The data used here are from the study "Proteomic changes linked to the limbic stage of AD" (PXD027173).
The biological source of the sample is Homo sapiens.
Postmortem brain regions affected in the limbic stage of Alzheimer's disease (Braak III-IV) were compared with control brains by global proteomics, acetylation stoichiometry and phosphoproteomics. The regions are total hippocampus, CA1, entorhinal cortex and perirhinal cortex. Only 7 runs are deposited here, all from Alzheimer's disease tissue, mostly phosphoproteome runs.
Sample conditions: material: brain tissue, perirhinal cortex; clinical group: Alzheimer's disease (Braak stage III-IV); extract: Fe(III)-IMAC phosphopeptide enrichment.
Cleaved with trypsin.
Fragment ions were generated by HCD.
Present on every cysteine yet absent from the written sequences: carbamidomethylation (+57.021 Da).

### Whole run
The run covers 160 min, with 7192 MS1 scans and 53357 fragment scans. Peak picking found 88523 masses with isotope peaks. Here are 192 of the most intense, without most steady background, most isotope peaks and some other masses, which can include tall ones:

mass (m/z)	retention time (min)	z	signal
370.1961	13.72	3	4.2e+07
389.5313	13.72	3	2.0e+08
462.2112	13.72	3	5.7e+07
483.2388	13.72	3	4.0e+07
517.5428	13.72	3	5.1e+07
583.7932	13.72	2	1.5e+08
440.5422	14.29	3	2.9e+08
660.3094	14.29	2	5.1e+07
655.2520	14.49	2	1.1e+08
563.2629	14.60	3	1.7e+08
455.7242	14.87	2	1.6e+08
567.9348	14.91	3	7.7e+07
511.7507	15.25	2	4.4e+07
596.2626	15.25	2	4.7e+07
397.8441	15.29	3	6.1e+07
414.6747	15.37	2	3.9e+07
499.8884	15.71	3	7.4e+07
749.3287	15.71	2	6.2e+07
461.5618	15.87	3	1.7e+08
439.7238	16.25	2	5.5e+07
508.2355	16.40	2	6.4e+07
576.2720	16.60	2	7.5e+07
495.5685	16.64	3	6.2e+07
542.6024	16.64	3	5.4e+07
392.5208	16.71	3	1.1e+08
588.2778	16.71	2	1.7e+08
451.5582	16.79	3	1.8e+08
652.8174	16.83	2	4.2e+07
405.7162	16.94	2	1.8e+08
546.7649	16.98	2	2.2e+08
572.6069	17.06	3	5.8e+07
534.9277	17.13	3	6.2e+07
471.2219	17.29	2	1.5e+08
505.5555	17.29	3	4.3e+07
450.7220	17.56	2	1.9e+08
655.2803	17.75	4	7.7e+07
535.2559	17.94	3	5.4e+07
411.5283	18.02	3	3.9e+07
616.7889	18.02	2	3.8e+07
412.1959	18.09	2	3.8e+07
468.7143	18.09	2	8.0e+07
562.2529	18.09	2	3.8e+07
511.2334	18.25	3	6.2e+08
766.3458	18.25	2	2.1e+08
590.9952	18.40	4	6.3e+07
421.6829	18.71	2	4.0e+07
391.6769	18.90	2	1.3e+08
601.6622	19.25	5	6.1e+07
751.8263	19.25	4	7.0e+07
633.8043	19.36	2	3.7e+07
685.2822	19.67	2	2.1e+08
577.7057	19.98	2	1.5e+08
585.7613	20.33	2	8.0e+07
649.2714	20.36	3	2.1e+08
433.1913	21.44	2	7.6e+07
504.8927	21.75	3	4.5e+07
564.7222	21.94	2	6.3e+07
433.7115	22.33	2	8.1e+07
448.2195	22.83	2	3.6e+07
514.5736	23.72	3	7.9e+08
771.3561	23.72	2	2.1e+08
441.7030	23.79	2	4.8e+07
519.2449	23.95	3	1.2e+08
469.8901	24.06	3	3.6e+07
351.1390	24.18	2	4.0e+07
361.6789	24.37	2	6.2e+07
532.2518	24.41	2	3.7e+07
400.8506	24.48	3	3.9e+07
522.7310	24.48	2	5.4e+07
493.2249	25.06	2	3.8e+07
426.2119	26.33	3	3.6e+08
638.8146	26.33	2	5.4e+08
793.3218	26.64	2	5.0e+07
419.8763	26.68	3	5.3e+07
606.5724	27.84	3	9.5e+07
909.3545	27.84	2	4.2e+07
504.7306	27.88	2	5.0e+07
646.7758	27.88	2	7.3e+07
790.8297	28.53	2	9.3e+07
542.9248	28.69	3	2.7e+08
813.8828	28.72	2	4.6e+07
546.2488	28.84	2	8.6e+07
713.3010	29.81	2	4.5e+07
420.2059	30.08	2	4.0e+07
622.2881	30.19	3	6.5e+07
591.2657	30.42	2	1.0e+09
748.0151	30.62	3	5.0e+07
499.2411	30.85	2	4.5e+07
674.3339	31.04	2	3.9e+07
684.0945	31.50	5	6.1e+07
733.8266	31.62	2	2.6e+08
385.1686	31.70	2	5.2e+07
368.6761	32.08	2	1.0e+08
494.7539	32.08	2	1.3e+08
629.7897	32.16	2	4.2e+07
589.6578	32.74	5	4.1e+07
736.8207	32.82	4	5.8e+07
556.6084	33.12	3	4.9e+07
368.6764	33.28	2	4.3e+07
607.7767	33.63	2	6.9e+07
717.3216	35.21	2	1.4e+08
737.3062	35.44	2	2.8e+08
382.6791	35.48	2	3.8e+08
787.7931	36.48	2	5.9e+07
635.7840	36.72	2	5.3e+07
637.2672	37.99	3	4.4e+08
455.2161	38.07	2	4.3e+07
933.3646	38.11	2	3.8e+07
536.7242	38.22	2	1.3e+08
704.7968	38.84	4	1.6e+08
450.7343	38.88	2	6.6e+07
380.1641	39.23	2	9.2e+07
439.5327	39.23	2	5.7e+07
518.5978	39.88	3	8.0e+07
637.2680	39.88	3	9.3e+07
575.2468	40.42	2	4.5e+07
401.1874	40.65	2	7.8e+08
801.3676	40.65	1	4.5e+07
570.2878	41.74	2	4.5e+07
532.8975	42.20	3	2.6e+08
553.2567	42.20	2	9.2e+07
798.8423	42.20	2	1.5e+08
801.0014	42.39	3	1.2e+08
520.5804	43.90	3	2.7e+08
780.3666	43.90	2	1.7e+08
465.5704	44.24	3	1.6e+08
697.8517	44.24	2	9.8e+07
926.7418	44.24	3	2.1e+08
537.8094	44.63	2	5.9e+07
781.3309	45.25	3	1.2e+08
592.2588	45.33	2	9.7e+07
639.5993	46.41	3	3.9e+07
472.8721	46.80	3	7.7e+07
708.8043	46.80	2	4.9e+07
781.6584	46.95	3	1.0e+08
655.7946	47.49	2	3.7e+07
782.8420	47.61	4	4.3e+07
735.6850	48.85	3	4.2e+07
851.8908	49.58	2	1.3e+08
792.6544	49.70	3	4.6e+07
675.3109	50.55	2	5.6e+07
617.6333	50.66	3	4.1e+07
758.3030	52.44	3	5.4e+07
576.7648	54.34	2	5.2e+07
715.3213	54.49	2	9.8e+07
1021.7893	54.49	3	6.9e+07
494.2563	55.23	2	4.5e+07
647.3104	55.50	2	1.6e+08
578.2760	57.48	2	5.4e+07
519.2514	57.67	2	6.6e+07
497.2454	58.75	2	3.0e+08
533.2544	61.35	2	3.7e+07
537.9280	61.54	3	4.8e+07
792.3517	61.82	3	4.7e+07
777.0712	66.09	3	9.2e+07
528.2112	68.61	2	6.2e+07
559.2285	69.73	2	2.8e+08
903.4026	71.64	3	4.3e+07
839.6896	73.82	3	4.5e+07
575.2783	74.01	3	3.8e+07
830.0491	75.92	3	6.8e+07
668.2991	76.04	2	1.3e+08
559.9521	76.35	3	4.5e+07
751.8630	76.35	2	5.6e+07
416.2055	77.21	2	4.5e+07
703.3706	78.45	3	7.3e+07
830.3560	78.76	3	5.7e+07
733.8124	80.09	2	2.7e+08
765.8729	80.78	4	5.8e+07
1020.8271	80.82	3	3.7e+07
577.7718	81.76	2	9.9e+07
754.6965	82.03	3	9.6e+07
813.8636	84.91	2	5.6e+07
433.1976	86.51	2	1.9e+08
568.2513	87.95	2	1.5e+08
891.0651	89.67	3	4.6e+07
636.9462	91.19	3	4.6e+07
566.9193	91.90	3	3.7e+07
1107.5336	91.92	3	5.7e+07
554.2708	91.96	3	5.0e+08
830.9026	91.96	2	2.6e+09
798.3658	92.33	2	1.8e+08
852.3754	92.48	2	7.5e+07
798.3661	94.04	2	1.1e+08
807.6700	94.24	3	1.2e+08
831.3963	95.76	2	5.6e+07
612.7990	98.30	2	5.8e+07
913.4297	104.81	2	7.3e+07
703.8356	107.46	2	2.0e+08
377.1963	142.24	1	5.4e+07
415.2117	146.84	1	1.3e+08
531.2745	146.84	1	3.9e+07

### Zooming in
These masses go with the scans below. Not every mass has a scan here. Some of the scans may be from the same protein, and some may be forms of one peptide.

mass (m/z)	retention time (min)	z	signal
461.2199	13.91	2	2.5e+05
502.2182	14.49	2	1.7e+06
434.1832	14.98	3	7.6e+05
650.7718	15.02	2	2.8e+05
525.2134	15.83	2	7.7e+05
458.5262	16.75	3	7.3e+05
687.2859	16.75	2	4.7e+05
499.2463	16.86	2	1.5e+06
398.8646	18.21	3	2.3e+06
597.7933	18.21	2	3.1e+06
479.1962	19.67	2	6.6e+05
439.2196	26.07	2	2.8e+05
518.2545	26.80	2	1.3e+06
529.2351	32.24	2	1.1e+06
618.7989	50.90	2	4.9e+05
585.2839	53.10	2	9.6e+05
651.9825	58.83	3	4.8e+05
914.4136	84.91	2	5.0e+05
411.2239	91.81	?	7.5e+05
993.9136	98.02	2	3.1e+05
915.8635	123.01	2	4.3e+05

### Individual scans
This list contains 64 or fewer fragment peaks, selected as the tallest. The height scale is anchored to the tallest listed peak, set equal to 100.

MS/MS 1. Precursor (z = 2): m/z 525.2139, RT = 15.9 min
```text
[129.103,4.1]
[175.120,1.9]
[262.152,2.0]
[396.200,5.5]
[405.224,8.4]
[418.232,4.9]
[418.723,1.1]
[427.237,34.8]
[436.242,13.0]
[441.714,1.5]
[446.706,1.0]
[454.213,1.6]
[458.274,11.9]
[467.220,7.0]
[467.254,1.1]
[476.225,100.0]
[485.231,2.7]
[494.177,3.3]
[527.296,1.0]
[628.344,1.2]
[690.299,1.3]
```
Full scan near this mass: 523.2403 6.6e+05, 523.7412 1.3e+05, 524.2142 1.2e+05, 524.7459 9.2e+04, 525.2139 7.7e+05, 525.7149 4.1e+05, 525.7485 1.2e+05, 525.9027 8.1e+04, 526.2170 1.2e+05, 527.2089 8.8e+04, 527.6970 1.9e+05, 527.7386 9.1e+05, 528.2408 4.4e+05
Peak identities:
175.12  y1 +R
262.15  y2 +S
458.27  y4 +PV
441.71  y7^2+ +RTS(ph)
527.30  y5-H3PO4
628.34  y6-H3PO4
494.18  b4-H3PO4
690.30  b6-H3PO4
476.23  prec-H3PO4^2+
Best match: S(ph)RTS(ph)PVSR
Probability correct: 95%
From: Serine/arginine repetitive matrix protein 2 (SRRM2, Q9UQ35)

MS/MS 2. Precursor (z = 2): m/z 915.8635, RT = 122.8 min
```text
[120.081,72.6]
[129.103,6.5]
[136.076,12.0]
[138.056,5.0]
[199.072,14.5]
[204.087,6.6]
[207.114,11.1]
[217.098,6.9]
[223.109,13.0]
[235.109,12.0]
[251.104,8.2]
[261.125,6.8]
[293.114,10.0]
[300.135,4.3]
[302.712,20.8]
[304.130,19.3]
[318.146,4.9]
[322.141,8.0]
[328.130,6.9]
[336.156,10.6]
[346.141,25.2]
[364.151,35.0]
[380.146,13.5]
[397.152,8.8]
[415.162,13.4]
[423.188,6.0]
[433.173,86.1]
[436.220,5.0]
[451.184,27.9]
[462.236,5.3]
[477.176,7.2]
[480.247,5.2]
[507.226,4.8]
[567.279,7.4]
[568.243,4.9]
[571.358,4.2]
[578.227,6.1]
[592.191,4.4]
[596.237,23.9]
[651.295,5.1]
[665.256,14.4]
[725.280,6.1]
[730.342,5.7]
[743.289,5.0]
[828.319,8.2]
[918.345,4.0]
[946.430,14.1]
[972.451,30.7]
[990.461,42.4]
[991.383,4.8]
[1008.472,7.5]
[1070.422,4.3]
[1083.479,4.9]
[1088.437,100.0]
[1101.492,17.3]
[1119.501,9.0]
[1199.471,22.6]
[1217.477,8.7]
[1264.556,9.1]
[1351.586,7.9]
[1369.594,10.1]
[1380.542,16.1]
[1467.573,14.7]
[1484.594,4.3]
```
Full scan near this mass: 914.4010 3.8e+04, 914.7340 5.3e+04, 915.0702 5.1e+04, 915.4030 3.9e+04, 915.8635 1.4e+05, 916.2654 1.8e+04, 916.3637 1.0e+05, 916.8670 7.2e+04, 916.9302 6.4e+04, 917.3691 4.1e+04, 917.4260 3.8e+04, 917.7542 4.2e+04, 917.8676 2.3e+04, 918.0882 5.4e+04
Peak identities:
477.18  y3 +S(ph)YK
578.23  y4 +T
665.26  y5 +S
828.32  y6 +Y
991.38  y7 +Y
1088.44  y8 +P
1217.48  y9 +E
1380.54  y10 +Y
1467.57  y11 +S
364.15  b3 +(ac)-SSF
451.18  b4 +S
743.29  b6 +YE
129.10  y1-H2O
480.25  y4-H3PO4
567.28  y5-H3PO4
730.34  y6-H3PO4
990.46  y8-H3PO4
1070.42  y8-H2O
1119.50  y9-H3PO4
1199.47  y9-H2O
1369.59  y11-H3PO4
199.07  b2-H2O
346.14  b3-H2O
433.17  b4-H2O
596.24  b5-H2O
725.28  b6-H2O
336.16  a3
423.19  a4
207.11  int. SF-CO
217.10  int. SF-H2O
223.11  int. SY-CO
235.11  int. SF
251.10  int. SY
261.13  int. PY
293.11  int. YE
304.13  int. SFS-H2O
322.14  int. SFS
380.15  int. SYE
120.08  imm(F)
136.08  imm(Y)
Best match: (ac)-SSFSYEPYYSTS(ph)YK
Probability correct: 95%
From: Neurofilament light polypeptide (NEFL, P07196)

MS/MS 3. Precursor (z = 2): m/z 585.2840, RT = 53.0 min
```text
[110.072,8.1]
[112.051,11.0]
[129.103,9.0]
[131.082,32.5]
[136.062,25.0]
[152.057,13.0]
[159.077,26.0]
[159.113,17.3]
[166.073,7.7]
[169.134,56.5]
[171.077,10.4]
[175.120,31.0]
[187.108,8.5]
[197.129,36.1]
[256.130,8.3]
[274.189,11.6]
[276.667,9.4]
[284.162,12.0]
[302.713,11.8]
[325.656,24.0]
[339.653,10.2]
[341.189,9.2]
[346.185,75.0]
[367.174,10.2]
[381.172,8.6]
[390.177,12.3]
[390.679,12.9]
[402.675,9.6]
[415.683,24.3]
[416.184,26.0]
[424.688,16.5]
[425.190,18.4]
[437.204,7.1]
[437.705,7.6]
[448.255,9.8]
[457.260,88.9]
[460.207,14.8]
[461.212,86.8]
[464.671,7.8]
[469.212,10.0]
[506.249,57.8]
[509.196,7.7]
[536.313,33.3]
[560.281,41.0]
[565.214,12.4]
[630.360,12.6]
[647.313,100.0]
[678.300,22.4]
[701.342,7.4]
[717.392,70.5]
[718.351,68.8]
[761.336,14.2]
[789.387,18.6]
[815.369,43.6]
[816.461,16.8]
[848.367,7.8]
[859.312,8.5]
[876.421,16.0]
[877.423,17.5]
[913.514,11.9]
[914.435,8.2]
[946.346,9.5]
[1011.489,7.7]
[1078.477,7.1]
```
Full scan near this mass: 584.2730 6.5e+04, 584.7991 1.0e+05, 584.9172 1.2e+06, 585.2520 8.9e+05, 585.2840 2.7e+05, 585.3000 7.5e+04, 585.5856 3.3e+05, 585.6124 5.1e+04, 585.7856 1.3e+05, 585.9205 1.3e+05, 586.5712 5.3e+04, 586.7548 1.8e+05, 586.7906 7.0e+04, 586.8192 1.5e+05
Peak identities:
175.12  y1 +R
274.19  y2 +V
815.37  y7
914.44  y8 +V
1011.49  y9 +P
506.25  y9^2+
159.08  b2 +SA
256.13  b3 +P
630.36  y6-H3PO4
717.39  y7-H3PO4
816.46  y8-H3PO4
913.51  y9-H3PO4
457.26  y9-H3PO4^2+
131.08  a2
284.16  int. PVS
Best match: SAPVSSS(ph)LSVR
Probability correct: 40%
Competing matches: SAPVSS(ph)SLSVR - 40%; SAPVSSSLS(ph)VR - 15%
The peaks do not settle the modification site.
From: Neurofilament light polypeptide (NEFL, P07196)

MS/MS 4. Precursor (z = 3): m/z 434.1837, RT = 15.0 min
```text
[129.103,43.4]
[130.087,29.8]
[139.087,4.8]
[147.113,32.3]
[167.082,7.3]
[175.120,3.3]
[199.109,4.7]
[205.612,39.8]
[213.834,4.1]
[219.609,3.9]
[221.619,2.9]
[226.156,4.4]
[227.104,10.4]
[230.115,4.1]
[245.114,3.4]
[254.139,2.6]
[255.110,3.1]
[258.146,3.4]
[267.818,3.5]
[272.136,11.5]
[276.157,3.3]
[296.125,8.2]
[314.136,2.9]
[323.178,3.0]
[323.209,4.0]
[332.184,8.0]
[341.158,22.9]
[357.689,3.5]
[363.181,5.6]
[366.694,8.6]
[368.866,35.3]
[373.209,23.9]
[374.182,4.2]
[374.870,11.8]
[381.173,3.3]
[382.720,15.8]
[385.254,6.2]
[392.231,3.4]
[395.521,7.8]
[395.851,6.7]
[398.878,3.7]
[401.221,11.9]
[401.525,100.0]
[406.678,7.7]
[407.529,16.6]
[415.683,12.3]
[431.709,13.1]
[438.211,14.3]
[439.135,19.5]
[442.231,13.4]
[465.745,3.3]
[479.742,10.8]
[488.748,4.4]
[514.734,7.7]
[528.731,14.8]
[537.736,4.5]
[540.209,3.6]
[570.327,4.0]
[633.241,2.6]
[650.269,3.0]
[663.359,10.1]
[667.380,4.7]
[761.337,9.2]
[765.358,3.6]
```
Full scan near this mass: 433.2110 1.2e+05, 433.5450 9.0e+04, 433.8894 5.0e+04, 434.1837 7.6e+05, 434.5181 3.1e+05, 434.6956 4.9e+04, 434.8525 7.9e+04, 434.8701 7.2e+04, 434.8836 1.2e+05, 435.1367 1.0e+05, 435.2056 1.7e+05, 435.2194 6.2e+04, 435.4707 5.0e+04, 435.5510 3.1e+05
Peak identities:
147.11  y1 +K
276.16  y2 +E
373.21  y3 +P
540.21  y4 +S(ph)
765.36  y6 +PK
431.71  y7^2+ +P
272.14  b2 +DR
439.14  b3 +S(ph)
633.24  b5 +PP
761.34  b6 +K
381.17  b6^2+
129.10  y1-H2O
130.09  y1-NH3
258.15  y2-H2O
442.23  y4-H3PO4
221.62  y4-H3PO4^2+
570.33  y5-H3PO4
667.38  y6-H3PO4
382.72  y7-H3PO4^2+
255.11  b2-NH3
341.16  b3-H3PO4
438.21  b4-H3PO4
219.61  b4-H3PO4^2+
663.36  b6-H3PO4
332.18  b6-H3PO4^2+
415.68  b7-H3PO4^2+
528.73  b9-H3PO4^2+
401.53  prec-H3PO4^3+
199.11  int. PE-CO
226.16  int. PK
227.10  int. PE
323.21  int. PPK
Best match: DRS(ph)PPKS(ph)PEK
Probability correct: 99%
From: Serine/arginine repetitive matrix protein 2 (SRRM2, Q9UQ35)

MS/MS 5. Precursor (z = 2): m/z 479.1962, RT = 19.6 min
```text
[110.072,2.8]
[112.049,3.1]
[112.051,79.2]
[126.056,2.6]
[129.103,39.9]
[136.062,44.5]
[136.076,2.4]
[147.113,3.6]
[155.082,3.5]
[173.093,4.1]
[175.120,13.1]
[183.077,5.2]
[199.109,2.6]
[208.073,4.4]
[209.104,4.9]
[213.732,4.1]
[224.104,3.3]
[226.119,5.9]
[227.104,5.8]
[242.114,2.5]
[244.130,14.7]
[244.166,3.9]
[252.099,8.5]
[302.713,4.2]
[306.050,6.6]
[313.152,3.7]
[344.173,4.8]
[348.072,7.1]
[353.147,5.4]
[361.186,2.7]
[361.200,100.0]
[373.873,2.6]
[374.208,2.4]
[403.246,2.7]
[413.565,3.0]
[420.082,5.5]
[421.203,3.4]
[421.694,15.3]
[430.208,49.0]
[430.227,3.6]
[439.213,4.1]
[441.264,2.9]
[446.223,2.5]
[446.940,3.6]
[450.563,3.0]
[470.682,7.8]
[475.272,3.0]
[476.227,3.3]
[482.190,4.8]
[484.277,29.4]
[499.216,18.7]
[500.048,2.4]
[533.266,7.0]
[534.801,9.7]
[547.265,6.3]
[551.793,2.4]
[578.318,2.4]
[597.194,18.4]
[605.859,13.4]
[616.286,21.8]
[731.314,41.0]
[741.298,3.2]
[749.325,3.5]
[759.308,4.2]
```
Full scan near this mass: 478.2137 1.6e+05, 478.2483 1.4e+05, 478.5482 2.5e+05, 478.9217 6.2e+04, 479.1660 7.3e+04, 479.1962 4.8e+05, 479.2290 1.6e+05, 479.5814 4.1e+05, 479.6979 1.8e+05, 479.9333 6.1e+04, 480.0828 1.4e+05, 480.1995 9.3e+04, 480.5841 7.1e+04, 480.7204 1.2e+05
Peak identities:
175.12  y1 +R
361.20  y2 +W
476.23  y3 +D
547.27  y4 +A
244.13  b2 +KD
597.19  b5 +S(ph)AD
344.17  y2-NH3
616.29  y5-H3PO4
731.31  y6-H3PO4
226.12  b2-H2O
227.10  b2-NH3
313.15  b3-H3PO4
499.22  b5-H3PO4
430.21  prec-H3PO4^2+
470.68  prec-NH3^2+
Best match: KDS(ph)ADWR
Probability correct: 99%
From: Isoform 2 of Stathmin-4 (STMN4, Q9H169-2)

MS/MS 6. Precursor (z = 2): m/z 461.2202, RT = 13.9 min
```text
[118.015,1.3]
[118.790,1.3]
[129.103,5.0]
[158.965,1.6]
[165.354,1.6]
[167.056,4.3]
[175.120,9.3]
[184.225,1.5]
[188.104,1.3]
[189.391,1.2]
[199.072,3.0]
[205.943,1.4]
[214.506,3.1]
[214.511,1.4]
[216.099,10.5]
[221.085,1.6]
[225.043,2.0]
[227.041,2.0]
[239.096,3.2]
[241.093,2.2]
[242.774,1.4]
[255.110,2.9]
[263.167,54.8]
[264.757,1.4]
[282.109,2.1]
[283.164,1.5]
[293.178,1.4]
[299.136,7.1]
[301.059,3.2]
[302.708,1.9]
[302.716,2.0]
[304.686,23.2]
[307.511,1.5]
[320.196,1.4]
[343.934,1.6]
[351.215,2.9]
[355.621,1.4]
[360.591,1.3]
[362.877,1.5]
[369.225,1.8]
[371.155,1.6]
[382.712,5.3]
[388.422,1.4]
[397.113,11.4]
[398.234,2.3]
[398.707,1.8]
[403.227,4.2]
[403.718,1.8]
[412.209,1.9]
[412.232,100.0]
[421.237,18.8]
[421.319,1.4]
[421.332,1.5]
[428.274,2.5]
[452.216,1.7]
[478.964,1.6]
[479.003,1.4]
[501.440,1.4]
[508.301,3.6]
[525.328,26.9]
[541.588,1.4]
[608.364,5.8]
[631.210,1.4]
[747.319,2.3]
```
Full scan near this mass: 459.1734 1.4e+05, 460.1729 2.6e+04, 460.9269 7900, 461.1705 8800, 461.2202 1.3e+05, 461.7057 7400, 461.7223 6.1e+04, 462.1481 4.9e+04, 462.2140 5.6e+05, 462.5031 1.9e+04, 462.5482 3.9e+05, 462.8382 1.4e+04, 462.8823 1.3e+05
Peak identities:
175.12  y1 +R
428.27  y3 +PR
525.33  y4 +P
263.17  y4^2+
216.10  b2 +SQ
397.11  b3 +T(ph)
747.32  b6 +PPR
508.30  y4-NH3
608.36  y5-H3PO4
304.69  y5-H3PO4^2+
199.07  b2-NH3
299.14  b3-H3PO4
188.10  a2
412.23  prec-H3PO4^2+
452.22  prec-H2O^2+
351.22  int. PPR
Best match: SQT(ph)PPRR
Probability correct: 90%
From: Serine/arginine repetitive matrix protein 2 (SRRM2, Q9UQ35)

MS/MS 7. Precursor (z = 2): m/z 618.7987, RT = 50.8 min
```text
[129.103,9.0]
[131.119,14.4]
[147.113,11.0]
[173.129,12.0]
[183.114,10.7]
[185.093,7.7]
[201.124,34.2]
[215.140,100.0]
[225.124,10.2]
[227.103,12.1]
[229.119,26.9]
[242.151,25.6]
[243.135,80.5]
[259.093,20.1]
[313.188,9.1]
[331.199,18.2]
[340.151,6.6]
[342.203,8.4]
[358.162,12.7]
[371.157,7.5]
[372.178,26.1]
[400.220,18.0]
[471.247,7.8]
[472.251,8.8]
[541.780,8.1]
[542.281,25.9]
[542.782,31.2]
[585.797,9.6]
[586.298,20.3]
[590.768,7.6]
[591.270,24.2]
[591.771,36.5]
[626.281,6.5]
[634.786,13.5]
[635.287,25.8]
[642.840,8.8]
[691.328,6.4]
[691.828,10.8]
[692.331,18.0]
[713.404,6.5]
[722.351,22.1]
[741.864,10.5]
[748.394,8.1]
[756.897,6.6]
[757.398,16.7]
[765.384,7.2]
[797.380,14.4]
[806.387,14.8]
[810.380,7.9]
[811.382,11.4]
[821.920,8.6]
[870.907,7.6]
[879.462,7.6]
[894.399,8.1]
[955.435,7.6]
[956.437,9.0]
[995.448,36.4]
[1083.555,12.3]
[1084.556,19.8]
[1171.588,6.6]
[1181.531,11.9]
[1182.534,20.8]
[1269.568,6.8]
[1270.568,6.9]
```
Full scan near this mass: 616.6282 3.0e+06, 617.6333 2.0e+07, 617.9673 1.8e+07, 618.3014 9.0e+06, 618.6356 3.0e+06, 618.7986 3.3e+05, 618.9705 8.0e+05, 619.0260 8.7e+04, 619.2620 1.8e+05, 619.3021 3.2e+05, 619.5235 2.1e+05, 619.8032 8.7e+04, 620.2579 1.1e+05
Peak identities:
147.11  y1 +K
722.35  y6
894.40  y8 +GD
995.45  y9 +T
242.15  b2 +LQ
400.22  b4 +TG
129.10  y1-H2O
225.12  b2-NH3
Best match: LQTGDPTS(ph)PIK
Probability correct: 75%
Competing matches: LQTGDPT(ph)SPIK - 10%
The peaks do not settle the modification site.
From: Microtubule-associated tumor suppressor candidate 2 (MTUS2, Q5JR59)

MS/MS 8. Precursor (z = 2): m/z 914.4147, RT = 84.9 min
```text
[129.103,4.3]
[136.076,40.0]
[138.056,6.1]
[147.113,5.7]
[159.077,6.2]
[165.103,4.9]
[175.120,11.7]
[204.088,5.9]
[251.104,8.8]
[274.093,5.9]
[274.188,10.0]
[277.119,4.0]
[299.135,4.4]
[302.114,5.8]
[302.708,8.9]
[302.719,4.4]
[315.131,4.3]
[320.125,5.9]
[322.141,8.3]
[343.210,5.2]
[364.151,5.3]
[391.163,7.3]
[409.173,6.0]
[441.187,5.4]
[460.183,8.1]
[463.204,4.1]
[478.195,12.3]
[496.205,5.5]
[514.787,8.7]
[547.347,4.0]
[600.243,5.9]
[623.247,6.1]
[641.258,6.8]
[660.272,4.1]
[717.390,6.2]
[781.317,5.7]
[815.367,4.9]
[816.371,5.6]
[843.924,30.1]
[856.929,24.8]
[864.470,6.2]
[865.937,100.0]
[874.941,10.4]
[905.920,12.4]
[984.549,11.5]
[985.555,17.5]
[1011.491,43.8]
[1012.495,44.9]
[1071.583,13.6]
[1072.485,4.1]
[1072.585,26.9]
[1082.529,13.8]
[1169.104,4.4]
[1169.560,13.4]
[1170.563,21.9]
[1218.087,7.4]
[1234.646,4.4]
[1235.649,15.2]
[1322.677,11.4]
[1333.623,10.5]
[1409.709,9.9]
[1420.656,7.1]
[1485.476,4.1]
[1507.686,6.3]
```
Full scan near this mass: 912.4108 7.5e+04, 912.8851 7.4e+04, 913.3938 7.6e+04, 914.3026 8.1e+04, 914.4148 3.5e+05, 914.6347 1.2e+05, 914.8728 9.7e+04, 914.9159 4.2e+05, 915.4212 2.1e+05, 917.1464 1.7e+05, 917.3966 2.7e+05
Peak identities:
175.12  y1 +R
274.19  y2 +V
441.19  y3 +S(ph)
815.37  y7
1011.49  y9 +PV
1082.53  y10 +A
1169.56  y11 +S
159.08  b2 +SA
322.14  b3 +Y
409.17  b4 +S
496.21  b5 +S
343.21  y3-H3PO4
717.39  y7-H3PO4
984.55  y10-H3PO4
1071.58  y11-H3PO4
1234.65  y12-H3PO4
391.16  b4-H2O
478.20  b5-H2O
641.26  b6-H2O
136.08  imm(Y)
1012.50  y9 isotope
Best match: SAYSSYSAPVSSSLS(ph)VR
Probability correct: 95%
From: Neurofilament light polypeptide (NEFL, P07196)

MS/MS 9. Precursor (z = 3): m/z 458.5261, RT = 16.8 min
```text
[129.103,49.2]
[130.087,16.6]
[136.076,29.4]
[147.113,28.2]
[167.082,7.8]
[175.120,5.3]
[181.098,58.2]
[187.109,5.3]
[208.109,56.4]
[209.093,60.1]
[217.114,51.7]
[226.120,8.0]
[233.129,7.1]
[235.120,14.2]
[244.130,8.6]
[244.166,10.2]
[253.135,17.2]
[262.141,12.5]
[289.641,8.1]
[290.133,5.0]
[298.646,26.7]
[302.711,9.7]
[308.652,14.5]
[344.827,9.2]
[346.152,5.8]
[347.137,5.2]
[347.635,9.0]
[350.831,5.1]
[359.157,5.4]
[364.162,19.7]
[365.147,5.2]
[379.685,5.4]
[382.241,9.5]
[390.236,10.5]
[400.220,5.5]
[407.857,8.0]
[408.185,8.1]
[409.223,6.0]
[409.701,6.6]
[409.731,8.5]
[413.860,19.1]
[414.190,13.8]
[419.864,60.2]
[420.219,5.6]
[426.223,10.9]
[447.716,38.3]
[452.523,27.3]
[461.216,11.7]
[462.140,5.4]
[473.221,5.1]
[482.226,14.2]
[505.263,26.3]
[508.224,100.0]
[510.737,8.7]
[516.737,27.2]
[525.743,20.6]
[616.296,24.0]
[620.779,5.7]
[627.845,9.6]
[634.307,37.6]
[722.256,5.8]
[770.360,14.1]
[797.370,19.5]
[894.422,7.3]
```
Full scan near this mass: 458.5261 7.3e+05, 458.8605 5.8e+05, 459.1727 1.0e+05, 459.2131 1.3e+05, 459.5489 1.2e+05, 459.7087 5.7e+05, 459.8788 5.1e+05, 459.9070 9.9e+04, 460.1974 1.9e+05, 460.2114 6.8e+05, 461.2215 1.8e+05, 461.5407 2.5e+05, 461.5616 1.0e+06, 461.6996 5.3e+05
Peak identities:
147.11  y1 +K
262.14  y2 +D
390.24  y3 +K
505.26  y4 +D
253.14  y4^2+
634.31  y5 +E
797.37  y6 +Y
894.42  y7 +P
447.72  y7^2+
226.12  b2 +QP
129.10  y1-H2O
130.09  y1-NH3
244.13  y2-H2O
187.11  y3-NH3^2+
616.30  y5-H2O
308.65  y5-H2O^2+
482.23  y8-H3PO4^2+
525.74  y9-H3PO4^2+
208.11  b2-H2O
209.09  b2-NH3
462.14  b4-H2O
722.26  b6-H2O
452.52  prec-H2O^3+
359.16  int. DKD
136.08  imm(Y)
Best match: QPSS(ph)PYEDKDK
Probability correct: 95%
From: Serine/arginine repetitive matrix protein 2 (SRRM2, Q9UQ35)

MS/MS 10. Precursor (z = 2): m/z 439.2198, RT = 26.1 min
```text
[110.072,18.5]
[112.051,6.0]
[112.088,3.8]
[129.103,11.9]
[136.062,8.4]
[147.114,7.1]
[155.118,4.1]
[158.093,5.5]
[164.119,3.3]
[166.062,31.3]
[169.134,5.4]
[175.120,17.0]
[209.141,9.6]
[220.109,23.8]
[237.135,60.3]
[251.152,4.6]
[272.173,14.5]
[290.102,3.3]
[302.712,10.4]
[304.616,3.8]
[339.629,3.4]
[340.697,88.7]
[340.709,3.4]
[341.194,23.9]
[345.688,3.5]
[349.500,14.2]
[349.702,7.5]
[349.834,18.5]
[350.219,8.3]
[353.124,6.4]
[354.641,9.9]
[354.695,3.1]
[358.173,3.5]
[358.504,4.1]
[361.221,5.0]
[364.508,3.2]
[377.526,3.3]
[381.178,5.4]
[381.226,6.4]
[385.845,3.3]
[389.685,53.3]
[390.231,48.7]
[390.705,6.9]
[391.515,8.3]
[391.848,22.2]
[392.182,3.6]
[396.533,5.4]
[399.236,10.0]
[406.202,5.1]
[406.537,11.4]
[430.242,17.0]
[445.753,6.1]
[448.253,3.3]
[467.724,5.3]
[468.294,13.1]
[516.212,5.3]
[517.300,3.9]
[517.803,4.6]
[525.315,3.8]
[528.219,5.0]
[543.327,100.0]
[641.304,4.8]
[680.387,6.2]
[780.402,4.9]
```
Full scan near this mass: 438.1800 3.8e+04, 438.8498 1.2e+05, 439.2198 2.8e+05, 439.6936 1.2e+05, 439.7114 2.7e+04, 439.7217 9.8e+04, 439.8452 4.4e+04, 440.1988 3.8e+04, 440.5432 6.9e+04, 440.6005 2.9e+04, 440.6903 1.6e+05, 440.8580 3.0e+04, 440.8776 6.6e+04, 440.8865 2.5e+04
Peak identities:
175.12  y1 +R
361.22  y3 +SV
528.22  y4 +S(ph)
641.30  y5 +I
389.69  y6^2+ +H
237.14  b2 +VH
350.22  b3 +I
158.09  y1-NH3
430.24  y4-H3PO4
543.33  y5-H3PO4
680.39  y6-H3PO4
340.70  y6-H3PO4^2+
209.14  a2
390.23  prec-H3PO4^2+
251.15  int. HI
110.07  imm(H)
112.09  imm(R-NH3)
Best match: VHIS(ph)SVR
Probability correct: 98%
From: Neurofilament light polypeptide (NEFL, P07196)

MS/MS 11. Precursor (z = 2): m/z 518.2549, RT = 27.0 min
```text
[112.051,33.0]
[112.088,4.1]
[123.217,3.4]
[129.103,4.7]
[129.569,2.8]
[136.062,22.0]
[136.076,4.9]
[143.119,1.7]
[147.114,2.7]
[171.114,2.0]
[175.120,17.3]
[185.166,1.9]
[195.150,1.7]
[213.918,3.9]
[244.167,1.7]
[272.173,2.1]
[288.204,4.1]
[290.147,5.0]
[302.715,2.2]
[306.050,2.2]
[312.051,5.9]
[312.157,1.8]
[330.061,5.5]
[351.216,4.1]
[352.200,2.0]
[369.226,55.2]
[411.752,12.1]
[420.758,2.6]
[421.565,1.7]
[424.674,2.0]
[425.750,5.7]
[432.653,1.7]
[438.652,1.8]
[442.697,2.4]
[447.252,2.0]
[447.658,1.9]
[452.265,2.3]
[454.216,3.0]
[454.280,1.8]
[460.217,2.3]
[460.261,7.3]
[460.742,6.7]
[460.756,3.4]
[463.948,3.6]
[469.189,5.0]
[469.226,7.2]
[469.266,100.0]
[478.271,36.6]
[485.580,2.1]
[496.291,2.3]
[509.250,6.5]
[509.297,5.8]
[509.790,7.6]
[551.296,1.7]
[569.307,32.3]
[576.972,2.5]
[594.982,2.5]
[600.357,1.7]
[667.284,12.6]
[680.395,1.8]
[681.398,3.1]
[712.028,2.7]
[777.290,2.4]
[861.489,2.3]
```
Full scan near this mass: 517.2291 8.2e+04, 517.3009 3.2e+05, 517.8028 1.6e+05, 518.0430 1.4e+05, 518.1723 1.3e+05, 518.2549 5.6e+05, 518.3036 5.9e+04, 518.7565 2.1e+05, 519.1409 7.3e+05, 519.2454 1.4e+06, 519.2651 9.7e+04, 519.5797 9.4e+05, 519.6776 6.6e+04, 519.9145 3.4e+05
Peak identities:
175.12  y1 +R
272.17  y2 +P
369.23  y3 +P
460.74  y7^2+
667.28  b5
351.22  y3-H2O
352.20  y3-NH3
452.27  y4-H3PO4
411.75  y7-H3PO4^2+
312.16  b3-H2O
569.31  b5-H3PO4
469.27  prec-H3PO4^2+
509.25  prec-H2O^2+
112.09  imm(R-NH3)
Best match: DTLRT(ph)PPR
Probability correct: 95%
From: Serine/arginine repetitive matrix protein 2 (SRRM2, Q9UQ35)

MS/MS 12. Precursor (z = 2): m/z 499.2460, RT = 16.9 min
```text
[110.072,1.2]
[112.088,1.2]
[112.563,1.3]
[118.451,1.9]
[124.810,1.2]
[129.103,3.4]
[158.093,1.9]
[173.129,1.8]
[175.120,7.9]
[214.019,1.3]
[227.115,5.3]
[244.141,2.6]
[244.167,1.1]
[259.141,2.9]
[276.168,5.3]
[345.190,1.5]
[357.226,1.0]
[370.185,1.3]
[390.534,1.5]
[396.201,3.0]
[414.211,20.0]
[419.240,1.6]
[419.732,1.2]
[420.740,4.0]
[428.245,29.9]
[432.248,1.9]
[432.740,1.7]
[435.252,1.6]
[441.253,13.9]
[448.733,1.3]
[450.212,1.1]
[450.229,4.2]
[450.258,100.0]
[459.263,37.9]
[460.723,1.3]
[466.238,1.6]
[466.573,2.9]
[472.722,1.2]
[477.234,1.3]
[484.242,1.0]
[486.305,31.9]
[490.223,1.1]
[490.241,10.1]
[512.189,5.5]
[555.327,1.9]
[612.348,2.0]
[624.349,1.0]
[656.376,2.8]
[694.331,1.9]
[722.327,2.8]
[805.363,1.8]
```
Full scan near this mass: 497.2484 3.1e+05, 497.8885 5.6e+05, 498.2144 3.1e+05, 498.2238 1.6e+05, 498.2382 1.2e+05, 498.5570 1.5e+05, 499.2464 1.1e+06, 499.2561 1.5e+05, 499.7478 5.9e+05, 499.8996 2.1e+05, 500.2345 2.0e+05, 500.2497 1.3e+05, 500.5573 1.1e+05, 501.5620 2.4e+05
Peak identities:
175.12  y1 +R
276.17  y2 +T
486.31  y4 +PI
244.14  b2 +SR
345.19  b3 +T
512.19  b4 +S(ph)
722.33  b6 +PI
158.09  y1-NH3
259.14  y2-NH3
555.33  y5-H3PO4
656.38  y6-H3PO4
227.12  b2-NH3
414.21  b4-H3PO4
624.35  b6-H3PO4
805.36  b7-H2O
694.33  a6
450.26  prec-H3PO4^2+
490.24  prec-H2O^2+
112.09  imm(R-NH3)
Best match: SRTS(ph)PITR
Probability correct: 99%
From: Serine/arginine repetitive matrix protein 2 (SRRM2, Q9UQ35)

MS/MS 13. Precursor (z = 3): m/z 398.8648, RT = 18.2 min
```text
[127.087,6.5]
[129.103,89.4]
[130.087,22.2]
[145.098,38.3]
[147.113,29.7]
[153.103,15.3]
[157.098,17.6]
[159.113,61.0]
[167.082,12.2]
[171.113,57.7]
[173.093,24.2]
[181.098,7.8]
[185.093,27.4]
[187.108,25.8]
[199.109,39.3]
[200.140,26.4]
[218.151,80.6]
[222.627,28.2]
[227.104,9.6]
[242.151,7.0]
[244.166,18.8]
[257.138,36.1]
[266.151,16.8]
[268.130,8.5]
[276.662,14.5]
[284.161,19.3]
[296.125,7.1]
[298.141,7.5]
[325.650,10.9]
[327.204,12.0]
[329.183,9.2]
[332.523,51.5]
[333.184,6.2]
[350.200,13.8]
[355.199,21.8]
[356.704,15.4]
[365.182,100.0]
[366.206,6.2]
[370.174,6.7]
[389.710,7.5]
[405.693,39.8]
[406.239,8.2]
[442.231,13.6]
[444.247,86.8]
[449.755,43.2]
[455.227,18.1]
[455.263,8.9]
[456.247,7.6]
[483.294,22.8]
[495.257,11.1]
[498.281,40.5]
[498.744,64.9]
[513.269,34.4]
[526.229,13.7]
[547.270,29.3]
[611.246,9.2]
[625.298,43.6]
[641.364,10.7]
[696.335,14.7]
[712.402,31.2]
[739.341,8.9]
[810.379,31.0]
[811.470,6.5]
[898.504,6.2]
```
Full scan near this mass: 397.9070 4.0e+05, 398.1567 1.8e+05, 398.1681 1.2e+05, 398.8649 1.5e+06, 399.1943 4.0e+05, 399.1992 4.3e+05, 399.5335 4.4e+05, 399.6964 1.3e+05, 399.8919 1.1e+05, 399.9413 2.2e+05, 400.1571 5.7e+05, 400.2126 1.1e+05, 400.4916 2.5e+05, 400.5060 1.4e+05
Peak identities:
147.11  y1 +K
218.15  y2 +A
444.25  y4 +PE
222.63  y4^2+
611.25  y5 +S(ph)
739.34  y6 +K
370.17  y6^2+
810.38  y7 +A
405.69  y7^2+
455.23  y8^2+ +V
498.74  y9^2+ +S
547.27  y10^2+ +P
365.18  y10^3+
199.11  b2 +TP
456.25  b5 +SVA
129.10  y1-H2O
130.09  y1-NH3
200.14  y2-H2O
329.18  y3-H2O
513.27  y5-H3PO4
257.14  y5-H3PO4^2+
641.36  y6-H3PO4
712.40  y7-H3PO4
356.70  y7-H3PO4^2+
811.47  y8-H3PO4
406.24  y8-H3PO4^2+
898.50  y9-H3PO4
449.76  y9-H3PO4^2+
498.28  y10-H3PO4^2+
181.10  b2-H2O
268.13  b3-H2O
284.16  b6-NH3^2+
171.11  a2
366.21  prec-H3PO4^3+
157.10  int. PS-CO
159.11  int. SV-CO
167.08  int. PS-H2O
185.09  int. PS
187.11  int. SV
227.10  int. PE
298.14  int. PEA
355.20  int. PSVA
483.29  int. PSVAK
Best match: TPSVAKS(ph)PEAK
Probability correct: 99%
From: Ena/VASP-like protein (EVL, Q9UI08)

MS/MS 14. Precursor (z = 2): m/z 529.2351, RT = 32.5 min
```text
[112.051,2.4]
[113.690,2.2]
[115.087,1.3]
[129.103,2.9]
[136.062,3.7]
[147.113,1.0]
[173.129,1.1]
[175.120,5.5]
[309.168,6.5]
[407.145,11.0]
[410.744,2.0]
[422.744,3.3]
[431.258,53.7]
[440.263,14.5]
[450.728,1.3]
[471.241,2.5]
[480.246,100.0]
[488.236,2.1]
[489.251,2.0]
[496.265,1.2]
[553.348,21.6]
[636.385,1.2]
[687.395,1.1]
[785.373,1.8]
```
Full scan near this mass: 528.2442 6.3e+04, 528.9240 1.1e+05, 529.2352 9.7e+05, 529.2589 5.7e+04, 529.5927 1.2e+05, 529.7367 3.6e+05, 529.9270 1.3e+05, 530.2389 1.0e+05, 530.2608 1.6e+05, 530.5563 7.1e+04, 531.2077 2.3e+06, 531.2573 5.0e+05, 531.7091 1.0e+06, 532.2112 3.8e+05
Peak identities:
175.12  y1 +R
553.35  y5
636.39  y6-H3PO4
407.15  b3-H3PO4
785.37  b7-H3PO4
480.25  prec-H3PO4^2+
Best match: S(ph)RT(ph)PPAIR
Probability correct: 80%
From: Serine/arginine repetitive matrix protein 2 (SRRM2, Q9UQ35), if the peptide is right

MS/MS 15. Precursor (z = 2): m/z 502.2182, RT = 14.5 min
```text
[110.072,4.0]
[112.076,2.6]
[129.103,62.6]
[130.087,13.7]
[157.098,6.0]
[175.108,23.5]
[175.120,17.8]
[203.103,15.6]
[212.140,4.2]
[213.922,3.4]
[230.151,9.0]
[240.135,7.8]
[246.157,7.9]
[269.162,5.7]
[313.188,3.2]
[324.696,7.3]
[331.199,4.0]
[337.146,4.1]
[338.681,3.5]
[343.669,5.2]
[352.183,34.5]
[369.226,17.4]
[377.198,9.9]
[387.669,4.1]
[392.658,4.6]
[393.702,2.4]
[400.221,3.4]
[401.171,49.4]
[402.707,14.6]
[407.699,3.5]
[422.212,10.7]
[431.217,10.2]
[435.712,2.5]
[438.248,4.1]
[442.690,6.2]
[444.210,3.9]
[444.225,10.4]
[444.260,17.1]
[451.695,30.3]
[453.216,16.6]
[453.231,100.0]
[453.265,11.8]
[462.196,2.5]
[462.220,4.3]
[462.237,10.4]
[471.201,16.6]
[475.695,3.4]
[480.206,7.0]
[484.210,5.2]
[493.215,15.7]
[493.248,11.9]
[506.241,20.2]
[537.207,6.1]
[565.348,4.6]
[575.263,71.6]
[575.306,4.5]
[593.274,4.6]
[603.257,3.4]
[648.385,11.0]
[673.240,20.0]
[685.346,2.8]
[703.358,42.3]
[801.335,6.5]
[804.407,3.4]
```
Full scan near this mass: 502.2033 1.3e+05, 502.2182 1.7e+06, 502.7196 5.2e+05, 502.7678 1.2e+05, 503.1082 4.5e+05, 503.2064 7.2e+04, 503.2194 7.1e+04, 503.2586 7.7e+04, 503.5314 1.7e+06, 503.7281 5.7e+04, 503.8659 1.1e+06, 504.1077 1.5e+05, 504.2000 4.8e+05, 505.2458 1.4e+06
Peak identities:
175.12  y1 +R
246.16  y2 +A
377.20  y3 +M
506.24  y4 +E
673.24  y5 +S(ph)
801.34  y6 +K
401.17  y6^2+
451.70  y7^2+ +T
203.10  b2 +TT
331.20  b3 +K
575.26  y5-H3PO4
703.36  y6-H3PO4
352.18  y6-H3PO4^2+
392.66  y6-NH3^2+
804.41  y7-H3PO4
402.71  y7-H3PO4^2+
442.69  y7-H2O^2+
313.19  b3-H2O
400.22  b4-H3PO4
175.11  a2
453.23  prec-H3PO4^2+
493.22  prec-H2O^2+
212.14  int. TK-H2O
230.15  int. TK
Best match: TTKS(ph)EMAR
Probability correct: 99%
From: Neurofilament light polypeptide (NEFL, P07196)

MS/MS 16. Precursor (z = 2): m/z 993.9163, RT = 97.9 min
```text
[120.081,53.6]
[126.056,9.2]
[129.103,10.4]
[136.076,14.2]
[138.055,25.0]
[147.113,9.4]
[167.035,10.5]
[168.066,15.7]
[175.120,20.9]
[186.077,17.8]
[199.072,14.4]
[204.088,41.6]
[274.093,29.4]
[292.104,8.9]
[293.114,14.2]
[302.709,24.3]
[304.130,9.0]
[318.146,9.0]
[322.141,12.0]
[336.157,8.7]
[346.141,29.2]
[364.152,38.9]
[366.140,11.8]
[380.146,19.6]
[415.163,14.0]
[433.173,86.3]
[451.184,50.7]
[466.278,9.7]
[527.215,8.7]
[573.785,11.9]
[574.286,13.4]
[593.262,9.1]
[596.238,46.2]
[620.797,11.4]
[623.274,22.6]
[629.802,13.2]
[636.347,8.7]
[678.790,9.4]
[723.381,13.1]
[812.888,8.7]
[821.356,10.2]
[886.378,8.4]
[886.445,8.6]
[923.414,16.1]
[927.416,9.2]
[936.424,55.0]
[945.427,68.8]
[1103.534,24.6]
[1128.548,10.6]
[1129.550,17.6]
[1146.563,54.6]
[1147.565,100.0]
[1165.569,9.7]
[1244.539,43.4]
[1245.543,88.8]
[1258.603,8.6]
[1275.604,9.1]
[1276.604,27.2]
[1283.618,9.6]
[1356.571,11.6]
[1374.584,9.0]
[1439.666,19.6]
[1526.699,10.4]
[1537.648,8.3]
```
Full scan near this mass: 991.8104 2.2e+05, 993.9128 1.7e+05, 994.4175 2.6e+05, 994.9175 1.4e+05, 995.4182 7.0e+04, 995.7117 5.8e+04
Relative to scan 2, the neutral mass is about 156.11 Da heavier. Shared peaks include that scan's b3 and b4. Shifted by that mass: that scan's y5 to 821.36 (y6 here), y8 to 1244.54 (y9 here).
Peak identities:
175.12  y1 +R
466.28  y3 +YK
821.36  y6 +STS(ph)
1244.54  y9 +PYY
364.15  b3 +(ac)-SSF
451.18  b4 +S
636.35  y5-H3PO4
723.38  y6-H3PO4
886.45  y7-H3PO4
1146.56  y9-H3PO4
573.79  y9-H3PO4^2+
1275.60  y10-H3PO4
199.07  b2-H2O
346.14  b3-H2O
433.17  b4-H2O
596.24  b5-H2O
336.16  a3
304.13  int. SFS-H2O
322.14  int. SFS
380.15  int. SYE
527.22  int. FSYE
120.08  imm(F)
136.08  imm(Y)
574.29  y9-H3PO4^2+ isotope
Best match: (ac)-SSFSYEPYYSTS(ph)YKR
Probability correct: 75%
Competing matches: (ac)-SSFSYEPYYST(ph)SYKR - 15%; (ac)-SSFSYEPYYS(ph)TSYKR - 5%
The peaks do not settle the modification site.
From: Neurofilament light polypeptide (NEFL, P07196)

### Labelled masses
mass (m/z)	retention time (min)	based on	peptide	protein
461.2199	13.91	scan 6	SQT(ph)PPRR	SRRM2
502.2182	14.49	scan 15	TTKS(ph)EMAR	NEFL
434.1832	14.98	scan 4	DRS(ph)PPKS(ph)PEK	SRRM2
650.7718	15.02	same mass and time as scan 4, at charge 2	DRS(ph)PPKS(ph)PEK	SRRM2
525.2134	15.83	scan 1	S(ph)RTS(ph)PVSR	SRRM2
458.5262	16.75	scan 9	QPSS(ph)PYEDKDK	SRRM2
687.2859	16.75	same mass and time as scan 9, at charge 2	QPSS(ph)PYEDKDK	SRRM2
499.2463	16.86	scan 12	SRTS(ph)PITR	SRRM2
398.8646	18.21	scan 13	TPSVAKS(ph)PEAK	EVL
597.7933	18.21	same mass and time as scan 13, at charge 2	TPSVAKS(ph)PEAK	EVL
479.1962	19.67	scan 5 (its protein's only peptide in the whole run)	KDS(ph)ADWR	STMN4 (rests on one peptide)
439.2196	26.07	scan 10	VHIS(ph)SVR	NEFL
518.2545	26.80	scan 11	DTLRT(ph)PPR	SRRM2
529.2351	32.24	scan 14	S(ph)RT(ph)PPAIR (uncertain)	SRRM2, if the peptide is right
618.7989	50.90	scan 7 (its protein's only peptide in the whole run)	LQTGDPTS(ph)PIK (site uncertain)	MTUS2 (rests on one peptide)
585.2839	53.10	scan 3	SAPVSSS(ph)LSVR (site uncertain)	NEFL
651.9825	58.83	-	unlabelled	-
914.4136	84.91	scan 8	SAYSSYSAPVSSSLS(ph)VR	NEFL
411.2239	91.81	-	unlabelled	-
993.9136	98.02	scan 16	(ac)-SSFSYEPYYSTS(ph)YKR (site uncertain)	NEFL
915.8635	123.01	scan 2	(ac)-SSFSYEPYYSTS(ph)YK	NEFL

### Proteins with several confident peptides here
- Scans 1, 4, 6, 9, 11 and 12: 6 peptides of Serine/arginine repetitive matrix protein 2 (SRRM2, Q9UQ35). These scans cover residues 330-340, 402-411, 790-796, 1204-1211, 1890-1897 and 1972-1979 of its 2752 residues. Scan 14 may belong here too.
- Scans 2, 3, 8, 10, 15 and 16: 6 peptides of Neurofilament light polypeptide (NEFL, P07196). These scans cover residues 2-16, 24-30, 38-54 and 360-367 of its 543 residues.